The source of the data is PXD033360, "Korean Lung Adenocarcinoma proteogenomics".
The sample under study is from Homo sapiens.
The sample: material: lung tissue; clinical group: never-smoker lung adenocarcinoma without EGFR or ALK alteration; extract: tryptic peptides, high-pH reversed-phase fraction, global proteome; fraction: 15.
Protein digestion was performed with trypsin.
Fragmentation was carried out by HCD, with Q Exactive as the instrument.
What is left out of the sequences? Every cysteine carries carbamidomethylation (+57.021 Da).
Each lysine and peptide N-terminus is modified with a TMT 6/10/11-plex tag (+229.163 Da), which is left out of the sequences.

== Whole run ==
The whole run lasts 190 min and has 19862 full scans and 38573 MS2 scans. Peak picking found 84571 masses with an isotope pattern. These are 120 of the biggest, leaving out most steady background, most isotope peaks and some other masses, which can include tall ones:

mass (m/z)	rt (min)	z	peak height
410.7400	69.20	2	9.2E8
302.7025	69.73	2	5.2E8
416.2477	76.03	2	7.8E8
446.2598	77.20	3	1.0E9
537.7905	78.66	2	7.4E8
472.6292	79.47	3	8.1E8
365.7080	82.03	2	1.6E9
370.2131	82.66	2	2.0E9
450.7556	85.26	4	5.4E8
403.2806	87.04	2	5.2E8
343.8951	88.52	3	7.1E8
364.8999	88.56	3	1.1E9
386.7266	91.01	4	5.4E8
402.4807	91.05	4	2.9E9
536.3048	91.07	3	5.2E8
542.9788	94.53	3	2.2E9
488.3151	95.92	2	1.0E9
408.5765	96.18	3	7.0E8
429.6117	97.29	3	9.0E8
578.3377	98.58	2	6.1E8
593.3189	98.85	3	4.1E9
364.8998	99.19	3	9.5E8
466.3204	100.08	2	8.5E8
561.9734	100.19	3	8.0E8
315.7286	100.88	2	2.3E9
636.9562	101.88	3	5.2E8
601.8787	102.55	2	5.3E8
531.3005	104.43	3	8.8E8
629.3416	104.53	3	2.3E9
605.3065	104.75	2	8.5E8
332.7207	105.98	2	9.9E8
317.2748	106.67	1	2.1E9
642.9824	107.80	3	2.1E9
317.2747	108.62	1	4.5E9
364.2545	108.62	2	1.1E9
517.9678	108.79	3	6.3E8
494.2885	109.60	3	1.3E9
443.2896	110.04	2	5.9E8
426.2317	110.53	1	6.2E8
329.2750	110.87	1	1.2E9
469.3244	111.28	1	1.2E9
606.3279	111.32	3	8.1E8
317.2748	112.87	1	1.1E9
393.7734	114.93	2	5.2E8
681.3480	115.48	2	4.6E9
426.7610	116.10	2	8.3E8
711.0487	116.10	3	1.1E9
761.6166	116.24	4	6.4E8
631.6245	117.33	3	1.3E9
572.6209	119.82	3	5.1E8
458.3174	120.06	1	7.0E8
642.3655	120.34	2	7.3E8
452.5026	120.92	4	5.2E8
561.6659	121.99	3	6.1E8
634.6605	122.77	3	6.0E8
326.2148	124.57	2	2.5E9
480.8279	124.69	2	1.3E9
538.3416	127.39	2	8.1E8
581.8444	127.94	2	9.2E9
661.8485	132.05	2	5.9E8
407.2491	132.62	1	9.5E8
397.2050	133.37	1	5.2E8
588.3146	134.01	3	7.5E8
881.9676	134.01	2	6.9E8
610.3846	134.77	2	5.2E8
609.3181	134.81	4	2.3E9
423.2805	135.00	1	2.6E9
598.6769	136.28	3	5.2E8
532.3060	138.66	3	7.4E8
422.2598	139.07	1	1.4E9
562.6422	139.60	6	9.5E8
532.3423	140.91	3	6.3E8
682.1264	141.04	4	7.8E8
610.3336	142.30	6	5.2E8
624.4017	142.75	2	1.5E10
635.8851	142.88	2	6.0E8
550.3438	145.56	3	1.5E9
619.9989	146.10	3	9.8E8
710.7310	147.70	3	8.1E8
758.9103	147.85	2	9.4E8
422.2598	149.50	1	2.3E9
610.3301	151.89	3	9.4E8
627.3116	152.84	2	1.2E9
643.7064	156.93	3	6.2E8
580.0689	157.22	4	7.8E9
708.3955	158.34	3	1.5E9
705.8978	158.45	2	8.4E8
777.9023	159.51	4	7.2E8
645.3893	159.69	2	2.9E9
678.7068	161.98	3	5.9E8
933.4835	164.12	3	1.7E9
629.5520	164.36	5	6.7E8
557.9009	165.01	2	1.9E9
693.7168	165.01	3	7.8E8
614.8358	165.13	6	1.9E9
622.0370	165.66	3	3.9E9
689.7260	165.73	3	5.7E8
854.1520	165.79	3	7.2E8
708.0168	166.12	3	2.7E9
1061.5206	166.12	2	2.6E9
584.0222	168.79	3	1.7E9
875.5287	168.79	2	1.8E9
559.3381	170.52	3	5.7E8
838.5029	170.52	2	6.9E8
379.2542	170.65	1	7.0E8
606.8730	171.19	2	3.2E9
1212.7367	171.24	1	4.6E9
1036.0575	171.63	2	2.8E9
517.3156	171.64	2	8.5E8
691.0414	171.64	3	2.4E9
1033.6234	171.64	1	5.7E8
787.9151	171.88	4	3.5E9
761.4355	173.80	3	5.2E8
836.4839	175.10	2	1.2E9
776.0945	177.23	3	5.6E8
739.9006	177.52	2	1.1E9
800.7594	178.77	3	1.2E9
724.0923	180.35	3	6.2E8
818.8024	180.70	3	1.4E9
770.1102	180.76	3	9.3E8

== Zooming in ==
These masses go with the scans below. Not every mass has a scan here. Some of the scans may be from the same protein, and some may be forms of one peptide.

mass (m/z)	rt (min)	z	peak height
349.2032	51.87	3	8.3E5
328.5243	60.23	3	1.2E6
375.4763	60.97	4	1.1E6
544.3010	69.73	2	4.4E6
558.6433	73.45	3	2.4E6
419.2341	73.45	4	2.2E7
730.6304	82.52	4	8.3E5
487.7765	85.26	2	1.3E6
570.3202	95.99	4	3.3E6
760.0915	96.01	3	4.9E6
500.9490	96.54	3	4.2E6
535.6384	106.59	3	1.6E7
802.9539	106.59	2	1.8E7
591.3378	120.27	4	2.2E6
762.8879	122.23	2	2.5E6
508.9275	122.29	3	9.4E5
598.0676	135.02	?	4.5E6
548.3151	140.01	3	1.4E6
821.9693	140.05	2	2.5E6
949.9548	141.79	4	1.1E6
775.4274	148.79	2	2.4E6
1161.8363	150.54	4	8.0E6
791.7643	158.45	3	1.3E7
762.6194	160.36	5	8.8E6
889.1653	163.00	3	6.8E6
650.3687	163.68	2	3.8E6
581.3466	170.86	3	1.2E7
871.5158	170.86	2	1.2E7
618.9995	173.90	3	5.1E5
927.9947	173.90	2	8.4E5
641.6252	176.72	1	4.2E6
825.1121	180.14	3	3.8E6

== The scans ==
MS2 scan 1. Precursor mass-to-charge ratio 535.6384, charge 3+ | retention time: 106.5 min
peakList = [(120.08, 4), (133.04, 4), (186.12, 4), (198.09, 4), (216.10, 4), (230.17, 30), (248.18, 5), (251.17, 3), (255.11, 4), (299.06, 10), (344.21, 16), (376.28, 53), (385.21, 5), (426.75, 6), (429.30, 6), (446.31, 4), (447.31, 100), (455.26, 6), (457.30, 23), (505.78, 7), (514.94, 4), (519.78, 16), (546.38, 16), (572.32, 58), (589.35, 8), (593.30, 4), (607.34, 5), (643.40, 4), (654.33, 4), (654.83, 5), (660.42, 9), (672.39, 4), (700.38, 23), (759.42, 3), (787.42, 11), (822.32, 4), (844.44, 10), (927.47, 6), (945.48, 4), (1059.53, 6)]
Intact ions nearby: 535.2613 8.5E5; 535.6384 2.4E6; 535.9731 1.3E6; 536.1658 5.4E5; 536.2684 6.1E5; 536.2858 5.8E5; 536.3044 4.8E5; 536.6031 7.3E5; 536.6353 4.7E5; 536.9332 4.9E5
Annotation: 198.09 internal-QS-18, 216.10 internal-QS, 230.17 cleaved tag, 344.21 b1, 376.28 y1, 429.30 a2, 447.31 y2, 457.30 b2, 546.38 y3, 572.32 b3, 643.40 y4-17, 660.42 y4, 672.39 a4, 700.38 b4, 759.42 a5, 787.42 b5, 844.44 b6, 927.47 b7-18, 945.48 b7, 1059.53 b8
Call: NLDQSGTNVAK
Probability correct: 99%
Other candidates: nothing close
From: Apolipoprotein L2 (APOL2, Q9BQE5)

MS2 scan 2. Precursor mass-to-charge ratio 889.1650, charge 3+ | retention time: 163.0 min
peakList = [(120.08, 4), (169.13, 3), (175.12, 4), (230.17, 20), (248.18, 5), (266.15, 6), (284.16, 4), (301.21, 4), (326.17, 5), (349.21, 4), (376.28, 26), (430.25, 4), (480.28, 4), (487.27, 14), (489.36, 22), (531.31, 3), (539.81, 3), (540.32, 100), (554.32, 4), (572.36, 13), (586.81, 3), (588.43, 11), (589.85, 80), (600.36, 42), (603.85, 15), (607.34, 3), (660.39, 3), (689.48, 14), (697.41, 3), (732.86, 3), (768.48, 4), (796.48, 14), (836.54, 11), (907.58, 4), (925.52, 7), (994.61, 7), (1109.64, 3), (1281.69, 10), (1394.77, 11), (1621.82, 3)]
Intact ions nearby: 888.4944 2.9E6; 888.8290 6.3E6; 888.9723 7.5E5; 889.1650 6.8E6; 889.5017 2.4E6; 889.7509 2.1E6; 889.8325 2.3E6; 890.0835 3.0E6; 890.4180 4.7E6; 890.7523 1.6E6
Annotation: 120.08 imm F, 230.17 cleaved tag, 301.21 b1, 326.17 internal-PVE, 376.28 y1, 430.25 b2, 487.27 b3, 489.36 y2, 572.36 a4, 588.43 y3, 600.36 b4, 689.48 y4, 697.41 b5, 768.48 a6, 796.48 b6, 836.54 y5, 907.58 y6, 925.52 b7, 994.61 y7, 1109.64 y8, 1281.69 y10, 1394.77 y11
Call: AEGIPVEM[Oxidation]VVIGDDSAFTVLK via the M+1 peak
Probability correct: 90%
Other candidates: nothing close
From: Triokinase/FMN cyclase (TKFC, Q3LXA3)

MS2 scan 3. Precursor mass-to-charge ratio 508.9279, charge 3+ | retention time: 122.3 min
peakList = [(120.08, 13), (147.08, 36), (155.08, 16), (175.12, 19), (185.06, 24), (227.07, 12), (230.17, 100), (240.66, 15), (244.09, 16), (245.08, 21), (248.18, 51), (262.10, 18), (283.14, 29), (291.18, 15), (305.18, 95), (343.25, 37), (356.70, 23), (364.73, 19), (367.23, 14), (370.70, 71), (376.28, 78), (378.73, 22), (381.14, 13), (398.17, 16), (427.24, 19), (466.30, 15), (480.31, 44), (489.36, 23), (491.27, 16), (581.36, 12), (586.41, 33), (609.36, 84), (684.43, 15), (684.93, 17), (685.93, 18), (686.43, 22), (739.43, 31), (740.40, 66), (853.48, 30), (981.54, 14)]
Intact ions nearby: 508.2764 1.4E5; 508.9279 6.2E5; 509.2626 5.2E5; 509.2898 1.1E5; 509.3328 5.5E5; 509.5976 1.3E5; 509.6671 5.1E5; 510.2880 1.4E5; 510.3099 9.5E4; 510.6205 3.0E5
Annotation: 147.08 y1, 155.08 internal-PG, 230.17 cleaved tag, 240.66 b2(2+), 244.09 y2-18, 245.08 y2-17, 262.10 y2, 283.14 internal-QPG, 305.18 b3(2+), 343.25 b1, 370.70 b4(2+), 398.17 internal-PGQD, 427.24 b5(2+), 480.31 b2, 491.27 b6(2+), 581.36 a3, 609.36 b3, 740.40 b4, 853.48 b5, 981.54 b6
Call: IHEMLQPGQDQ
Probability correct: 99%
Other candidates: nothing close
From: Apolipoprotein L2 (APOL2, Q9BQE5)

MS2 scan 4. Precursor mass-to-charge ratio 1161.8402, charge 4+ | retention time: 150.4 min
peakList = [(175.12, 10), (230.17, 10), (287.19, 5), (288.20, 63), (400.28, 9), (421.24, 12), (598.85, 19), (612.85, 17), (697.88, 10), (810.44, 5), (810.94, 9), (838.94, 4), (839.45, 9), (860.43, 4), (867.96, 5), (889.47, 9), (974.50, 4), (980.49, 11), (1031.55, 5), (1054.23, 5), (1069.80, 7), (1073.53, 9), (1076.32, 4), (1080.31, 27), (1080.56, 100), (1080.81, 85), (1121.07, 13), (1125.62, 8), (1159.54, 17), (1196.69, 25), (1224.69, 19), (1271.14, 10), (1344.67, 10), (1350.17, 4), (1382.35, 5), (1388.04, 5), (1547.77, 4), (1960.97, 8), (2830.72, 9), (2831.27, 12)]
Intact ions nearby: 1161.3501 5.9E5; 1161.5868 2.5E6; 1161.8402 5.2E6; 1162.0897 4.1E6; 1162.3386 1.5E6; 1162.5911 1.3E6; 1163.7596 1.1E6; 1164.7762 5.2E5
Annotation: none made
Call: none found

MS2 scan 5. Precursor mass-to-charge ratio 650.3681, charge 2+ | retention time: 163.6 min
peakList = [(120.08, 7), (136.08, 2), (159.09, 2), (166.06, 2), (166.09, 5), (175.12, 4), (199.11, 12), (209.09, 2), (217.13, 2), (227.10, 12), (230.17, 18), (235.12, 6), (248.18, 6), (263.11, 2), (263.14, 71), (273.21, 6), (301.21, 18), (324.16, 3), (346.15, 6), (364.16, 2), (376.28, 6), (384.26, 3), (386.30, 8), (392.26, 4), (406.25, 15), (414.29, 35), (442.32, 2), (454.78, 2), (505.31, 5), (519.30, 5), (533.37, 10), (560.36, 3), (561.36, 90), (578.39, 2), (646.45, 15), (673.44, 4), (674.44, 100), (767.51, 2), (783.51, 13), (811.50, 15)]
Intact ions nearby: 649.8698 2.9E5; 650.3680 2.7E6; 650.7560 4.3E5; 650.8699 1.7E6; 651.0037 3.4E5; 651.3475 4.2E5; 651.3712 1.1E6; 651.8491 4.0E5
Annotation: 120.08 imm F, 166.09 y1, 199.11 internal-PE-28, 209.09 internal-PE-18, 227.10 internal-PE, 230.17 cleaved tag, 235.12 internal-HP, 263.14 y2, 273.21 a1, 301.21 b1, 324.16 internal-PEP, 346.15 internal-HPE-18, 364.16 internal-HPE, 386.30 a2, 406.25 b5(2+), 414.29 b2, 454.78 b6(2+), 519.30 b7(2+), 533.37 a3, 561.36 b3, 646.45 a4, 674.44 b4, 783.51 a5, 811.50 b5
Call: AIFLHPEPF
Probability correct: 65%
Other candidates: ALFLHPEPF 35%
From: Long-chain-fatty-acid--CoA ligase 5 (ACSL5, Q9ULC5) (or a close relative)

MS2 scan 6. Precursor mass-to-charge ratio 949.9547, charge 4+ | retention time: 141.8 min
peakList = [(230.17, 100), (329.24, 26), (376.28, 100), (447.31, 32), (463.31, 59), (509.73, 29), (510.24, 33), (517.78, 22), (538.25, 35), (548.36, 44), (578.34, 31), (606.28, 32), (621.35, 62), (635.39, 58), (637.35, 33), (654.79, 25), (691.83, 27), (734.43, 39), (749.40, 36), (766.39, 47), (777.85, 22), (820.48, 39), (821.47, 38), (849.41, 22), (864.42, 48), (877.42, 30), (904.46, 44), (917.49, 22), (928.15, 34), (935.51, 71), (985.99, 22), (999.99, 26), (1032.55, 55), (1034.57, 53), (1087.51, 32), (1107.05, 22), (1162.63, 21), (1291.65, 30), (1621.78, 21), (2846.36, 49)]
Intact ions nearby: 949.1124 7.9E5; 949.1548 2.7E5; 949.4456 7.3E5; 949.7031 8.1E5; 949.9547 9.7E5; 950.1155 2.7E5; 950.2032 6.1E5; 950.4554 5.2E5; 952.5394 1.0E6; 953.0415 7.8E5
Annotation: 230.17 cleaved tag, 376.28 y1, 463.31 y2, 517.78 b7(2+), 578.34 y3, 691.83 b10(2+), 749.40 y5, 864.42 y6, 877.42 b14(2+)
Call: RGSDELFSTCVTNGPFIM[Oxidation]SSNSASAAN[Deamidated]GNDSK
Probability correct: 75%
Other candidates: RGSDELFSTCVTNGPFIM[Oxidation]SSNSASAANGNDSK via the M+1 peak 10%
From: Polypyrimidine tract-binding protein 1 (PTBP1, P26599)

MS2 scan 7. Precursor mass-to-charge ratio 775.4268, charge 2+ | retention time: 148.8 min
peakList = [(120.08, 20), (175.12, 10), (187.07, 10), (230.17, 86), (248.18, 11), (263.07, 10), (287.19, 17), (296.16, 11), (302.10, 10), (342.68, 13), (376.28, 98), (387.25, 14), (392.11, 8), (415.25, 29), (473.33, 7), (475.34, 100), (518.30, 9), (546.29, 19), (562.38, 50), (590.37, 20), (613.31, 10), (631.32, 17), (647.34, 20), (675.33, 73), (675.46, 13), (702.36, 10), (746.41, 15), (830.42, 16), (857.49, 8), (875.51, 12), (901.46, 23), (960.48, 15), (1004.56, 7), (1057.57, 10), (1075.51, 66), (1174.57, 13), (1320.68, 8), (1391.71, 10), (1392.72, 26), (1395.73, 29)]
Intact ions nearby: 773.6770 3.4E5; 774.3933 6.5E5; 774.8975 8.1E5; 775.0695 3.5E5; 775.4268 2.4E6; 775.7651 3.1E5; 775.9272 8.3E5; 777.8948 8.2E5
Annotation: 230.17 cleaved tag, 287.19 b1, 376.28 y1, 387.25 a2, 415.25 b2, 475.34 y2, 518.30 a3, 546.29 b3, 590.37 y3, 647.34 a4, 675.33 b4, 875.51 y5, 960.48 b6, 1004.56 y6, 1075.51 b7, 1174.57 b8
Call: GQMEVWDVK
Probability correct: 99%
Other candidates: nothing close
From: Eukaryotic translation initiation factor 2A (EIF2A, Q9BY44)

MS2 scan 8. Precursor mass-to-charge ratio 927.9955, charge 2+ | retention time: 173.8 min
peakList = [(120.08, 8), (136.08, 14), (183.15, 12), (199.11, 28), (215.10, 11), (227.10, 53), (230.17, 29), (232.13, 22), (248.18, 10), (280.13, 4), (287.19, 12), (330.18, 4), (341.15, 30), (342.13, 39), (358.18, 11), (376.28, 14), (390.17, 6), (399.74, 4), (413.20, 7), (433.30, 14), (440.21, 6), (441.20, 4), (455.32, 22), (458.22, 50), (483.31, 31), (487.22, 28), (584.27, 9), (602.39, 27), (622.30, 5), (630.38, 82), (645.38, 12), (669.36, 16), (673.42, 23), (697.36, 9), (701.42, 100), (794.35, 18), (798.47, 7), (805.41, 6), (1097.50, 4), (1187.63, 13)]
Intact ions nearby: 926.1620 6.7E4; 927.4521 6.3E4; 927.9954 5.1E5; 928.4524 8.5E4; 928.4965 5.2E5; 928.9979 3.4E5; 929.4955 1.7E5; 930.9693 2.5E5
Annotation: 120.08 imm F, 136.08 imm Y, 199.11 internal-EP-28, 215.10 y2-17, 227.10 internal-EP, 230.17 cleaved tag, 232.13 y2, 287.19 b1, 341.15 internal-PEN, 358.18 internal-PPY, 390.17 internal-PYE, 440.21 y4-18, 441.20 y4-17, 455.32 a3, 458.22 y4, 483.31 b3, 487.22 internal-PPYE, 584.27 internal-PPYEP, 602.39 a4, 630.38 b4, 673.42 a5, 697.36 internal-PPYEPL, 701.42 b5, 798.47 b6, 1187.63 b9
Call: GPVFAPPYEPLPENV
Probability correct: 99%
Other candidates: nothing close
From: DNA topoisomerase 1 (TOP1, P11387)

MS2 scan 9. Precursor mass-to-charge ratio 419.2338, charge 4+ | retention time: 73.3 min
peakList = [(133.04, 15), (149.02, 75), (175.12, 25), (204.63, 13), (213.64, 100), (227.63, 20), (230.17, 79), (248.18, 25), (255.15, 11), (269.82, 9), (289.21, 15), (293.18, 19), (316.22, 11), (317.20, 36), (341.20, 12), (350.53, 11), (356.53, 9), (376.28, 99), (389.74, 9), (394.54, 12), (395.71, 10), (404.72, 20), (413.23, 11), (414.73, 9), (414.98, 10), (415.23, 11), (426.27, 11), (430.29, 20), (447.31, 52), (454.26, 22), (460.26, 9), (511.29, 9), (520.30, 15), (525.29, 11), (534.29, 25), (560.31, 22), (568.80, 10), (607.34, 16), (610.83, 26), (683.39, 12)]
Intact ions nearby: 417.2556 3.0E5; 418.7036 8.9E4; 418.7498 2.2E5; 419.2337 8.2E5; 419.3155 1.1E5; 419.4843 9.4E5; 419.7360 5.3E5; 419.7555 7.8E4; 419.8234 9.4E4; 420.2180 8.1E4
Annotation: 133.04 imm C(cam), 227.63 b2(2+), 230.17 cleaved tag, 289.21 a1, 317.20 b1, 356.53 b7(3+), 376.28 y1, 404.72 b5-17(2+), 413.23 b5(2+), 414.73 parent-18(4+), 414.98 parent-18(4+) iso1, 415.23 parent-18(4+) iso2, 426.27 a2, 430.29 y2-17, 447.31 y2, 454.26 b2, 525.29 b7-18(2+), 534.29 b7(2+), 560.31 y7(2+), 607.34 y3, 610.83 y8(2+)
Call: SHTNRLECAK
Probability correct: 99%
Other candidates: nothing close
From: Extracellular matrix protein 1 (ECM1, Q16610)

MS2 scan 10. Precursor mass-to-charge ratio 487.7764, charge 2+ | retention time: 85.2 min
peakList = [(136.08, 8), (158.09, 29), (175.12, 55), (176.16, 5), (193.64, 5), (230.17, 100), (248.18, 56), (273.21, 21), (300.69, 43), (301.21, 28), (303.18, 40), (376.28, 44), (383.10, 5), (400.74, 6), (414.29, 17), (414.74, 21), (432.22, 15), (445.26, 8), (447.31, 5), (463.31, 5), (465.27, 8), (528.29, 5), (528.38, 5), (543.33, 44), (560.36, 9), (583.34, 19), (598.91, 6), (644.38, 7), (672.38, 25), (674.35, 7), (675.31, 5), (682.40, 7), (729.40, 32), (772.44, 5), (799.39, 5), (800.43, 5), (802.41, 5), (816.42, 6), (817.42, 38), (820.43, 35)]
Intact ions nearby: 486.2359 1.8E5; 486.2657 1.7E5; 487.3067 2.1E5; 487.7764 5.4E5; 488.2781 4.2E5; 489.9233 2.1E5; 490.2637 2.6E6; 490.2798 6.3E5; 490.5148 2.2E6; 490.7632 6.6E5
Annotation: 158.09 y1-17, 175.12 y1, 230.17 cleaved tag, 273.21 a1, 301.21 b1, 303.18 y3, 414.29 b2, 432.22 y4, 543.33 b3, 644.38 a4, 672.38 b4, 674.35 y6, 729.40 b5, 772.44 a6, 800.43 b6
Call: ALEEGAR
Probability correct: 99%
Other candidates: nothing close
From: Cytoplasmic tRNA 2-thiolation protein 1 (CTU1, Q7Z7A3)

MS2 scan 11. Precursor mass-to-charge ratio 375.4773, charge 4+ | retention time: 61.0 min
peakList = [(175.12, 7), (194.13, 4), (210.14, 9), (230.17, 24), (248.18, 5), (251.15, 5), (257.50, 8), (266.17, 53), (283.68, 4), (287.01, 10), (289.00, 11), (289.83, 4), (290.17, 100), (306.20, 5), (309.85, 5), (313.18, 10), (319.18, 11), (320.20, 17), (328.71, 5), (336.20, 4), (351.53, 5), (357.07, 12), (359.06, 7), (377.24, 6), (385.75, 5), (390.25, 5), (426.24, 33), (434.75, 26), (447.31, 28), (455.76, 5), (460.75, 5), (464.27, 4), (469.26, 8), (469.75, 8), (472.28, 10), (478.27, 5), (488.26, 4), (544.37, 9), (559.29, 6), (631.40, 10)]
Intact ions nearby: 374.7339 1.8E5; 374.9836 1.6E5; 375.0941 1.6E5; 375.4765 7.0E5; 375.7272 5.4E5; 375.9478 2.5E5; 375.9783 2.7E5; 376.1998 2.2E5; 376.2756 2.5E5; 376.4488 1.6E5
Annotation: 230.17 cleaved tag, 290.17 b5(3+), 319.18 b6(3+), 320.20 b3-17(2+), 328.71 b3(2+), 351.53 b7(3+), 377.24 b4(2+), 426.24 b5-17(2+), 434.75 b5(2+), 447.31 y2, 469.26 b6-18(2+), 469.75 b6-17(2+), 478.27 b6(2+), 544.37 y3, 631.40 y4
Call: RRNPDSPAK
Probability correct: 90%
Other candidates: nothing close
From: Small ribosomal subunit protein uS15m (MRPS15, P82914)

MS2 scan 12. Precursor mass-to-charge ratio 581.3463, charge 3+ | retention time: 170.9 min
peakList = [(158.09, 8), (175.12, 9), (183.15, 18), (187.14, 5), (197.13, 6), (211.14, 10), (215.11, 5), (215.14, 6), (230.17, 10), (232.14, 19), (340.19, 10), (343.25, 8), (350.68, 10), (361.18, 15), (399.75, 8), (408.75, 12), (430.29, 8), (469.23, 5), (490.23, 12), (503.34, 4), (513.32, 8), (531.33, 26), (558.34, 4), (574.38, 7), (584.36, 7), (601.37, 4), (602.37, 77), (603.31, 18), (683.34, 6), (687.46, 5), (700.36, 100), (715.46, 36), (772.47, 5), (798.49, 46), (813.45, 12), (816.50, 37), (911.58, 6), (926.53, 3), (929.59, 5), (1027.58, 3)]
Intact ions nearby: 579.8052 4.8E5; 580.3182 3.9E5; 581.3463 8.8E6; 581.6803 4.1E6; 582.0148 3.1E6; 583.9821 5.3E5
Annotation: 158.09 y1-17, 175.12 y1, 183.15 internal-LP-28, 187.14 internal-IT-28, 197.13 internal-IT-18, 211.14 internal-LP, 215.11 y2-17, 215.14 internal-IT, 230.17 cleaved tag, 232.14 y2, 340.19 internal-PLE, 343.25 b1, 350.68 y6(2+), 361.18 y3, 430.29 b2, 469.23 internal-PLEE, 490.23 y4, 503.34 a3, 513.32 b3-18, 531.33 b3, 574.38 a4, 584.36 b4-18, 602.37 b4, 603.31 y5, 683.34 y6-17, 687.46 a5, 700.36 y6, 715.46 b5, 798.49 b6-18, 813.45 y7, 816.50 b6, 911.58 b7-18, 926.53 y8, 929.59 b7, 1027.58 y9
Call: LSTAITLLPLEEGR
Probability correct: 99%
Other candidates: nothing close
From: Pleckstrin homology-like domain family B member 1 (PHLDB1, Q86UU1)

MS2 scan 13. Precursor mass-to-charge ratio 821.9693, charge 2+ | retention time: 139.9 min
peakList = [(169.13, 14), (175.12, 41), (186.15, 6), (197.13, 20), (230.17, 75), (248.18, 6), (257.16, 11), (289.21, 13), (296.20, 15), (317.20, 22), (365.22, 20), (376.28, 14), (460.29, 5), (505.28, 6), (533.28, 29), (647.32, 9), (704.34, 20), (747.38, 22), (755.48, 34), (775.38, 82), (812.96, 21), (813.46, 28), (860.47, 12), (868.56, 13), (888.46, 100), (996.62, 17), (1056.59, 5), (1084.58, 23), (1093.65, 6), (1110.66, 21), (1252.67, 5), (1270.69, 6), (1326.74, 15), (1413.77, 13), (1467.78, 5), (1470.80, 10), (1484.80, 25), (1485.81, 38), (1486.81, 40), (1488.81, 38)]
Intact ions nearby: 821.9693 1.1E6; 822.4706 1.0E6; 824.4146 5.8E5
Annotation: 169.13 internal-PV-28, 175.12 y1, 197.13 internal-PV, 230.17 cleaved tag, 257.16 y2-17, 289.21 a1, 296.20 internal-PVV, 317.20 b1, 460.29 y4, 505.28 a3, 533.28 b3, 647.32 b4, 704.34 b5, 747.38 a6, 755.48 y7, 775.38 b6, 812.96 parent-18(2+), 813.46 parent-17(2+), 860.47 a7, 868.56 y8, 888.46 b7, 996.62 y10, 1056.59 a9, 1084.58 b9, 1093.65 y11-17, 1110.66 y11, 1252.67 b11-18, 1270.69 b11, 1326.74 y13
Call: SSENGALPVVSVVR
Probability correct: 99%
Other candidates: nothing close
From: Exosome complex component CSL4 (EXOSC1, Q9Y3B2)

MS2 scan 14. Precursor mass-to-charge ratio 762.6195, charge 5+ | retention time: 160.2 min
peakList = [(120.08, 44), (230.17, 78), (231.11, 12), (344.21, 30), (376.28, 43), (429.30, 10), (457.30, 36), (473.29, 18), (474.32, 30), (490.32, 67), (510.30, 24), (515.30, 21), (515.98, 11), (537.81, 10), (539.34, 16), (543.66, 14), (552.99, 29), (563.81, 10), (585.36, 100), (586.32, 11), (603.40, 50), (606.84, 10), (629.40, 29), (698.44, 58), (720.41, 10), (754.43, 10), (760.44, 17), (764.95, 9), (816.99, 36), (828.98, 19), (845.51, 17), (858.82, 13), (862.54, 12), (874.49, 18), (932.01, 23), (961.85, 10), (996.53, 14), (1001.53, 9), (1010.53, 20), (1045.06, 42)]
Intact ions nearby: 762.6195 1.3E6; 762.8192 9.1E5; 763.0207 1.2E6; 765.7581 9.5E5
Annotation: 120.08 imm F, 230.17 cleaved tag, 344.21 b1, 376.28 y1, 429.30 a2, 457.30 b2, 473.29 y2-17, 490.32 y2, 585.36 b3, 603.40 y3, 629.40 y9(2+), 698.44 b4, 760.44 y11(2+), 816.99 y12(2+), 845.51 b5, 858.82 y18(3+), 874.49 y13(2+), 932.01 y14(2+), 996.53 y15(2+), 1045.06 y16(2+)
Call: NLQLFM[Oxidation]ENKQPEDDLFDRLNTGILNK
Probability correct: 99%
Other candidates: nothing close
From: DNA topoisomerase 1 (TOP1, P11387)

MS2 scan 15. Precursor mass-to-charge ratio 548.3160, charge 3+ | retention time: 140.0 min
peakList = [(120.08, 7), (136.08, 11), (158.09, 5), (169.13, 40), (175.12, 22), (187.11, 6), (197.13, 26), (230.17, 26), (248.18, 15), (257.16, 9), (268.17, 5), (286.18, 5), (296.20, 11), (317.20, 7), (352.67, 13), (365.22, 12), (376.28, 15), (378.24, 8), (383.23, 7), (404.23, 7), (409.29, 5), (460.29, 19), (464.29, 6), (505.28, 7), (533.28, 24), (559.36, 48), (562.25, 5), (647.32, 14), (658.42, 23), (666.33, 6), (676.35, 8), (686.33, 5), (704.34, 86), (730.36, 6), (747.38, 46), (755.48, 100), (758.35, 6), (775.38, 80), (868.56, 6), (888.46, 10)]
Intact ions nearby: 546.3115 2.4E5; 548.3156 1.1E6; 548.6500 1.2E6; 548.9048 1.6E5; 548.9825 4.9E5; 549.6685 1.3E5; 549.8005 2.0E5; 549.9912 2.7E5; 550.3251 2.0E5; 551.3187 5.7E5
The same neutral mass as scan 13, in a different charge state and at about the same time. Shared peaks include that scan's b4, b5, b6, b7, y1, y4, y7 and y8.
Annotation: 158.09 y1-17, 169.13 internal-PV-28, 175.12 y1, 187.11 internal-VS, 197.13 internal-PV, 230.17 cleaved tag, 257.16 y2-17, 268.17 internal-VVS-18, 286.18 internal-VVS, 296.20 internal-PVV, 317.20 b1, 378.24 y7(2+), 383.23 internal-PVVS, 404.23 b2, 460.29 y4, 505.28 a3, 533.28 b3, 559.36 y5, 647.32 b4, 658.42 y6, 676.35 a5, 686.33 b5-18, 704.34 b5, 747.38 a6, 755.48 y7, 758.35 b6-17, 775.38 b6, 868.56 y8, 888.46 b7
Call: SSENGALPVVSVVR
Probability correct: 99%
Other candidates: nothing close
From: Exosome complex component CSL4 (EXOSC1, Q9Y3B2)

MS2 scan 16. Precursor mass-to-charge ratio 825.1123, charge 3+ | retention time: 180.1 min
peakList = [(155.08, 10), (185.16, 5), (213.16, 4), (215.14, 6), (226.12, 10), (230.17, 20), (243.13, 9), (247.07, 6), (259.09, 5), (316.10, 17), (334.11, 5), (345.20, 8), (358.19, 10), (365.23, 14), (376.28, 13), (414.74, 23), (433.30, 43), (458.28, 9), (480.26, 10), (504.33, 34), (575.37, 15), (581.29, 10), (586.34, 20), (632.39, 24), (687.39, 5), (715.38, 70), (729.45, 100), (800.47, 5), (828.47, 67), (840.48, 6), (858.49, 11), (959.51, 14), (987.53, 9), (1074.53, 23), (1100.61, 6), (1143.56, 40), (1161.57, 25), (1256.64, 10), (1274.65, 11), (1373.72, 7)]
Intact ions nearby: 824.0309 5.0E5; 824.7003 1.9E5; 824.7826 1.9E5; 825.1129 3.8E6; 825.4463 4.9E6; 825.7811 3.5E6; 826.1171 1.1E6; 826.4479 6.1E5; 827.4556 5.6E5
Annotation: 155.08 internal-PG, 185.16 internal-LV-28, 213.16 internal-LV, 215.14 internal-EI-28, 226.12 internal-PGA, 230.17 cleaved tag, 243.13 internal-EI, 247.07 internal-MD, 259.09 internal-EE, 316.10 internal-MDS-18, 334.11 internal-MDS, 345.20 b1, 365.23 y6(2+), 376.28 y1, 433.30 y2, 458.28 b2, 504.33 y3, 575.37 y4, 586.34 b3, 632.39 y5, 687.39 a4, 715.38 b4, 729.45 y6, 800.47 a5, 828.47 b5, 840.48 y7-18, 858.49 y7, 959.51 b6, 987.53 y8, 1074.53 b7, 1100.61 y9, 1143.56 b8-18, 1161.57 b8, 1256.64 b9-18, 1274.65 b9, 1373.72 b10
Call: DLQEIMDSLVLEEPGAAGK
Probability correct: 99%
Other candidates: nothing close
From: Pleckstrin homology-like domain family B member 1 (PHLDB1, Q86UU1)

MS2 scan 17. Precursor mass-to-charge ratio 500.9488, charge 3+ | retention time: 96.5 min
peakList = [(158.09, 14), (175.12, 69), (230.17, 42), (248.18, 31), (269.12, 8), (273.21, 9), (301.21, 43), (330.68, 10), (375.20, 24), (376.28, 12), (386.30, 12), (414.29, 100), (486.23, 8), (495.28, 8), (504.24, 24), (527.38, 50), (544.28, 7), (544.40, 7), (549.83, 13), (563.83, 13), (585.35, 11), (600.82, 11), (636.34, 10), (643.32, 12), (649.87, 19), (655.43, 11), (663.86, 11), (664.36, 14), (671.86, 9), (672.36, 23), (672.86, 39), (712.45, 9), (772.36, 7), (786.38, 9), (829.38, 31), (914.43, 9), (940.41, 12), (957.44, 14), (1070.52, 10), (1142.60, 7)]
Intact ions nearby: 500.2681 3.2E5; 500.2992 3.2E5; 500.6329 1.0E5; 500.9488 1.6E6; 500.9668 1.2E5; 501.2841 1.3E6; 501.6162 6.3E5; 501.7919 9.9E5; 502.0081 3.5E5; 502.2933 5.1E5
Annotation: 158.09 y1-17, 175.12 y1, 230.17 cleaved tag, 273.21 a1, 301.21 b1, 330.68 y5(2+), 375.20 y3, 386.30 a2, 414.29 b2, 486.23 y4-18, 495.28 parent-17(3+), 504.24 y4, 527.38 b3, 544.28 y9(2+), 563.83 b8(2+), 600.82 y10(2+), 643.32 y5-17, 655.43 b4, 663.86 b10(2+), 664.36 b10(2+) iso1, 712.45 b5, 772.36 y6-17, 829.38 y7-17, 957.44 y8-17, 1070.52 y9-17
Call: ALLQGEREAER
Probability correct: 99%
Other candidates: nothing close
From: Pleckstrin homology-like domain family B member 1 (PHLDB1, Q86UU1)

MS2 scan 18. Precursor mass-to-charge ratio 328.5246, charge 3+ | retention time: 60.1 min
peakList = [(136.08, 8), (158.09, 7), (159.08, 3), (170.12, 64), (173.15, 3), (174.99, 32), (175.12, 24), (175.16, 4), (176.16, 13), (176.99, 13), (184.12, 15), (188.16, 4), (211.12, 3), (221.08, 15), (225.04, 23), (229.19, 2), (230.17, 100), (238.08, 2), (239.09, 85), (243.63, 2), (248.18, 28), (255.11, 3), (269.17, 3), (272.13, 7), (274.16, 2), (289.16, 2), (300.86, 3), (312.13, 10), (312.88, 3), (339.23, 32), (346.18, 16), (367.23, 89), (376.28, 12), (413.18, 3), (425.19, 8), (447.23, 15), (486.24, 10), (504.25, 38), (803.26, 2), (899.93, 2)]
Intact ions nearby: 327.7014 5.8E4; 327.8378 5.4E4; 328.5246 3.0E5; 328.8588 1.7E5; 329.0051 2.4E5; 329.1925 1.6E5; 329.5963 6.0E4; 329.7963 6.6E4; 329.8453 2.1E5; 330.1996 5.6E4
Annotation: 158.09 y1-17, 175.12 y1, 184.12 b1(2+), 230.17 cleaved tag, 243.63 y5-18(2+), 269.17 b3(2+), 272.13 y2-17, 289.16 y2, 339.23 a1, 346.18 y3, 367.23 b1, 447.23 y4, 486.24 y5-18, 504.25 y5
Call: HLGTGNR
Probability correct: 98%
Other candidates: nothing close
From: Prolyl 4-hydroxylase subunit alpha-2 (P4HA2, O15460)

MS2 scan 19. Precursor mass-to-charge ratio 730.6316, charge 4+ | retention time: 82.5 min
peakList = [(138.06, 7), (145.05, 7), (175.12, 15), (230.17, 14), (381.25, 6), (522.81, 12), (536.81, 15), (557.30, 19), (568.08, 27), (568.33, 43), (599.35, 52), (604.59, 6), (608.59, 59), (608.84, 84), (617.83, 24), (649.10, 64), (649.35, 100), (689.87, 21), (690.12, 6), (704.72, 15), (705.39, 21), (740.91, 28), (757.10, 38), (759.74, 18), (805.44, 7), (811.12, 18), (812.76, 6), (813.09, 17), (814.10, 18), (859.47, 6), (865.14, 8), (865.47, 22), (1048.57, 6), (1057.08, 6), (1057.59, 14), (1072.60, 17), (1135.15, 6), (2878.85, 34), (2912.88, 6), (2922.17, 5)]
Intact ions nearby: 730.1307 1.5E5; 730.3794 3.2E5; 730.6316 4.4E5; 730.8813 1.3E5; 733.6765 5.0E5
Annotation: none made
Call: none found

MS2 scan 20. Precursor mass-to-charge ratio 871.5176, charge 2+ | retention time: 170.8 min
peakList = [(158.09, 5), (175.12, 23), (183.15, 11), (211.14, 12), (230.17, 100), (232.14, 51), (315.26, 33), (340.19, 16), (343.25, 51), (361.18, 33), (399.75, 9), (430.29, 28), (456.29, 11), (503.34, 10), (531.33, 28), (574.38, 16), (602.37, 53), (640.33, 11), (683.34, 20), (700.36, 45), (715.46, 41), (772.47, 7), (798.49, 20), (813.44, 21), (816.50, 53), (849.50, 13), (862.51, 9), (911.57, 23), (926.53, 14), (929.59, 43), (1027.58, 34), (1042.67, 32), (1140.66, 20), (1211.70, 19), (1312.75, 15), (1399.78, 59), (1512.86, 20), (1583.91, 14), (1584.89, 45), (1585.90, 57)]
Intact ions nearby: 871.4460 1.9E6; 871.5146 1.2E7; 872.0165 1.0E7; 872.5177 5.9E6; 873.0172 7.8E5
The same neutral mass as scan 12, at another charge and at about the same time. The peaks in common include scan 12's b7, y1, y2, y3, y6, y7, y8 and y9.
Annotation: 158.09 y1-17, 175.12 y1, 183.15 internal-LP-28, 211.14 internal-LP, 230.17 cleaved tag, 232.14 y2, 315.26 a1, 340.19 internal-PLE, 343.25 b1, 361.18 y3, 430.29 b2, 503.34 a3, 531.33 b3, 574.38 a4, 602.37 b4, 683.34 y6-17, 700.36 y6, 715.46 b5, 798.49 b6-18, 813.44 y7, 816.50 b6, 862.51 parent-18(2+), 911.57 b7-18, 926.53 y8, 929.59 b7, 1027.58 y9, 1042.67 b8, 1140.66 y10, 1211.70 y11, 1312.75 y12, 1399.78 y13
Call: LSTAITLLPLEEGR
Probability correct: 99%
Other candidates: nothing close
From: Pleckstrin homology-like domain family B member 1 (PHLDB1, Q86UU1)

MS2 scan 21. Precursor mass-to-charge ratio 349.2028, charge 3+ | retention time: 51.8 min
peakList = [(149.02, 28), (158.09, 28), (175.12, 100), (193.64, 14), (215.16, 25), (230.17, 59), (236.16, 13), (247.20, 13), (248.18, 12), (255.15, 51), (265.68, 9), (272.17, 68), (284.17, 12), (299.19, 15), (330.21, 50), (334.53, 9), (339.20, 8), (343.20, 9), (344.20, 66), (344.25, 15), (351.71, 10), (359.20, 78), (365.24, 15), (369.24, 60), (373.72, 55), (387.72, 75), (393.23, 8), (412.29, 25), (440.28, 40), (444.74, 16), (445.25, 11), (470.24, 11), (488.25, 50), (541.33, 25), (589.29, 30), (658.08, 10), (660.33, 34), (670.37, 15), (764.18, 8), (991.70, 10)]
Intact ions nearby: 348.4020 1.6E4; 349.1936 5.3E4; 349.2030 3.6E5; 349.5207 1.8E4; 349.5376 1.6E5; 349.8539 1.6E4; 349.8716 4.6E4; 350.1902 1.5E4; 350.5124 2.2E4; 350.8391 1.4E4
Annotation: 158.09 y1-17, 175.12 y1, 193.64 b1(2+), 230.17 cleaved tag, 255.15 y2-17, 272.17 y2, 343.20 parent-18(3+), 344.20 b4(2+), 359.20 y3, 387.72 b5(2+), 440.28 b2-17, 470.24 y4-18, 488.25 y4, 541.33 b3-17, 589.29 y5, 660.33 y6, 670.37 b4-17
Call: RATESPR
Probability correct: 99%
Other candidates: nothing close
From: Pleckstrin homology-like domain family B member 1 (PHLDB1, Q86UU1)

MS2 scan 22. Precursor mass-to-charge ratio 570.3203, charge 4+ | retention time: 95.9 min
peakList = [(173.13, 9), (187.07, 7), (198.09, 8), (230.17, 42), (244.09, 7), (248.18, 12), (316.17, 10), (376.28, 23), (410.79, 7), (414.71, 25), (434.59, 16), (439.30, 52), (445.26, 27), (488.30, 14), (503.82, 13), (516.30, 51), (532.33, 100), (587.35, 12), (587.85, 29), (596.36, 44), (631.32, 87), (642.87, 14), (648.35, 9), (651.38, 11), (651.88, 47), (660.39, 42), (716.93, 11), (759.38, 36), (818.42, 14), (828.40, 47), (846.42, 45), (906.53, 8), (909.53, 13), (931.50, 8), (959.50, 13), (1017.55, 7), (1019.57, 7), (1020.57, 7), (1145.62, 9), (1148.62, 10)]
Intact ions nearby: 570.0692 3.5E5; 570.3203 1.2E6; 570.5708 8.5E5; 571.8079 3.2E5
Annotation: 187.07 internal-AD, 230.17 cleaved tag, 244.09 internal-DQ, 376.28 y1, 410.79 y3(2+), 439.30 y4(2+), 445.26 b3, 488.30 a4, 503.82 y5(2+), 516.30 b4, 532.33 y6(2+), 587.35 y7-18(2+), 587.85 y7-17(2+), 596.36 y7(2+), 631.32 b5, 651.38 y8-18(2+), 651.88 y8-17(2+), 660.39 y8(2+), 716.93 y9(2+), 759.38 b6, 818.42 a7, 828.40 b7-18, 846.42 b7, 931.50 a8, 959.50 b8
Call: TGGADQSLQQGEGSKK
Probability correct: 99%
Other candidates: nothing close
From: Signal recognition particle 19 kDa protein (SRP19, P09132)

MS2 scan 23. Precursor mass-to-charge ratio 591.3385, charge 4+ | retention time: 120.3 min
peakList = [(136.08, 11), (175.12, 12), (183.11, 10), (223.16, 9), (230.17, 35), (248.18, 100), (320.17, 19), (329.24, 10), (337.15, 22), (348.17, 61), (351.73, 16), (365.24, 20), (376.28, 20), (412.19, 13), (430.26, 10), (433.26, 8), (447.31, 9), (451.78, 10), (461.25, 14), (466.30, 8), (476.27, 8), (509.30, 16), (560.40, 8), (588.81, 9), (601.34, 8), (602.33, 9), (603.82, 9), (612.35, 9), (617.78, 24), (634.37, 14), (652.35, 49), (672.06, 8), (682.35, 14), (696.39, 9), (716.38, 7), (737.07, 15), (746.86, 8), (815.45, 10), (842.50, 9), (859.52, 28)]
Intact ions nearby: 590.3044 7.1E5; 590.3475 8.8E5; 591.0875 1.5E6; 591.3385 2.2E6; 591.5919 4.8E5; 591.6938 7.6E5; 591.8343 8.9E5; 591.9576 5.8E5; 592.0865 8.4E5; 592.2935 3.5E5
Annotation: none made
Call: not identified

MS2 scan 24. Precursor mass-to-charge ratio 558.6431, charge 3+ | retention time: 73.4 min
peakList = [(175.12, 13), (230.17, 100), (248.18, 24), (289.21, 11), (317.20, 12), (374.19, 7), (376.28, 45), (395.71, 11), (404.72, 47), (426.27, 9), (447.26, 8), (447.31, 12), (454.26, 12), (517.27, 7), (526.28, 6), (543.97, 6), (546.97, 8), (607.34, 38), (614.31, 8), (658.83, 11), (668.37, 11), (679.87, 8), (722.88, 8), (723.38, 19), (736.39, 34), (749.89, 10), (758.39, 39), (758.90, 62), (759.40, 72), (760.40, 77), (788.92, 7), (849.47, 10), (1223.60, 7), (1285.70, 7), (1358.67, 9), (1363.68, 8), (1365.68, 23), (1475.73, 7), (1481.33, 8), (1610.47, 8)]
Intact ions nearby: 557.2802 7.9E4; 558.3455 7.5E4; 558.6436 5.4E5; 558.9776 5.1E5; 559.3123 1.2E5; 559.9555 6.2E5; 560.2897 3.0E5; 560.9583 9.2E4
Same neutral mass as scan 9, in a different charge state and at about the same time. Recurring here: scan 9's b1, b2, y1, y2 and y3.
Annotation: 230.17 cleaved tag, 289.21 a1, 317.20 b1, 376.28 y1, 404.72 b5-17(2+), 426.27 a2, 447.31 y2, 454.26 b2, 607.34 y3, 614.31 b8(2+), 736.39 y4, 849.47 y5
Call: SHTNRLECAK
Probability correct: 99%
Other candidates: nothing close
From: Extracellular matrix protein 1 (ECM1, Q16610)

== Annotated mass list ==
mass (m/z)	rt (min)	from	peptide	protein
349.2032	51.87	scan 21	RATESPR	PHLDB1
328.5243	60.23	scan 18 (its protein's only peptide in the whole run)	HLGTGNR	P4HA2 (rests on one peptide)
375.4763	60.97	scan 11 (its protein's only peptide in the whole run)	RRNPDSPAK	MRPS15 (rests on one peptide)
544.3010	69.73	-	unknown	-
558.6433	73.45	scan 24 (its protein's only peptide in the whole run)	SHTNRLECAK	ECM1 (rests on one peptide)
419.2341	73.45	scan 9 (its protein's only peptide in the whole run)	SHTNRLECAK	ECM1 (rests on one peptide)
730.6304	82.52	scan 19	unknown	-
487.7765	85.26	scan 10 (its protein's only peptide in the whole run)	ALEEGAR	CTU1 (rests on one peptide)
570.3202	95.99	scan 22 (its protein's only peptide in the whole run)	TGGADQSLQQGEGSKK	SRP19 (rests on one peptide)
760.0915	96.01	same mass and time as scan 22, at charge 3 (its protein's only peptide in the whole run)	TGGADQSLQQGEGSKK	SRP19 (rests on one peptide)
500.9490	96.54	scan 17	ALLQGEREAER	PHLDB1
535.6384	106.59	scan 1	NLDQSGTNVAK	APOL2
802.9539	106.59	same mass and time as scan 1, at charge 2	NLDQSGTNVAK	APOL2
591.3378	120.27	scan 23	unknown	-
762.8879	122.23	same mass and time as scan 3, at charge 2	IHEMLQPGQDQ	APOL2
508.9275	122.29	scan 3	IHEMLQPGQDQ	APOL2
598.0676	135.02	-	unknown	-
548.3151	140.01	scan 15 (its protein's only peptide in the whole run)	SSENGALPVVSVVR	EXOSC1 (rests on one peptide)
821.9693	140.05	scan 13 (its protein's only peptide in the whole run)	SSENGALPVVSVVR	EXOSC1 (rests on one peptide)
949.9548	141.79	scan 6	RGSDELFSTCVTNGPFIM[Oxidation]SSNSASAAN[Deamidated]GNDSK (uncertain)	PTBP1
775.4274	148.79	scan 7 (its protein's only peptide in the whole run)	GQMEVWDVK	EIF2A (rests on one peptide)
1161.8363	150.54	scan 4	unknown	-
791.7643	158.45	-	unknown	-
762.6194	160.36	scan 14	NLQLFM[Oxidation]ENKQPEDDLFDRLNTGILNK	TOP1
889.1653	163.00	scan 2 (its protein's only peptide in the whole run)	AEGIPVEM[Oxidation]VVIGDDSAFTVLK via the M+1 peak	TKFC (rests on one peptide)
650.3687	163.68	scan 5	AIFLHPEPF (I or L uncertain)	ACSL5 (or a close relative)
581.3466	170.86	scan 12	LSTAITLLPLEEGR	PHLDB1
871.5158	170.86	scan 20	LSTAITLLPLEEGR	PHLDB1
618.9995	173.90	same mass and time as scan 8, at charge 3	GPVFAPPYEPLPENV	TOP1
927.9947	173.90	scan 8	GPVFAPPYEPLPENV	TOP1
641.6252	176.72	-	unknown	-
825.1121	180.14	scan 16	DLQEIMDSLVLEEPGAAGK	PHLDB1

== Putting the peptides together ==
- Scans 1 and 3: 2 peptides of Apolipoprotein L2 (APOL2, Q9BQE5). These scans cover residues 183-193 and 327-337 of its 337 residues.
- Scans 8 and 14: 2 peptides of DNA topoisomerase 1 (TOP1, P11387). These scans cover residues 224-238 and 550-575 of its 765 residues.
- Scans 12, 16, 17, 20 and 21: 4 peptides of Pleckstrin homology-like domain family B member 1 (PHLDB1, Q86UU1). These scans cover residues 50-63, 196-214, 345-351 and 753-763 of its 1377 residues.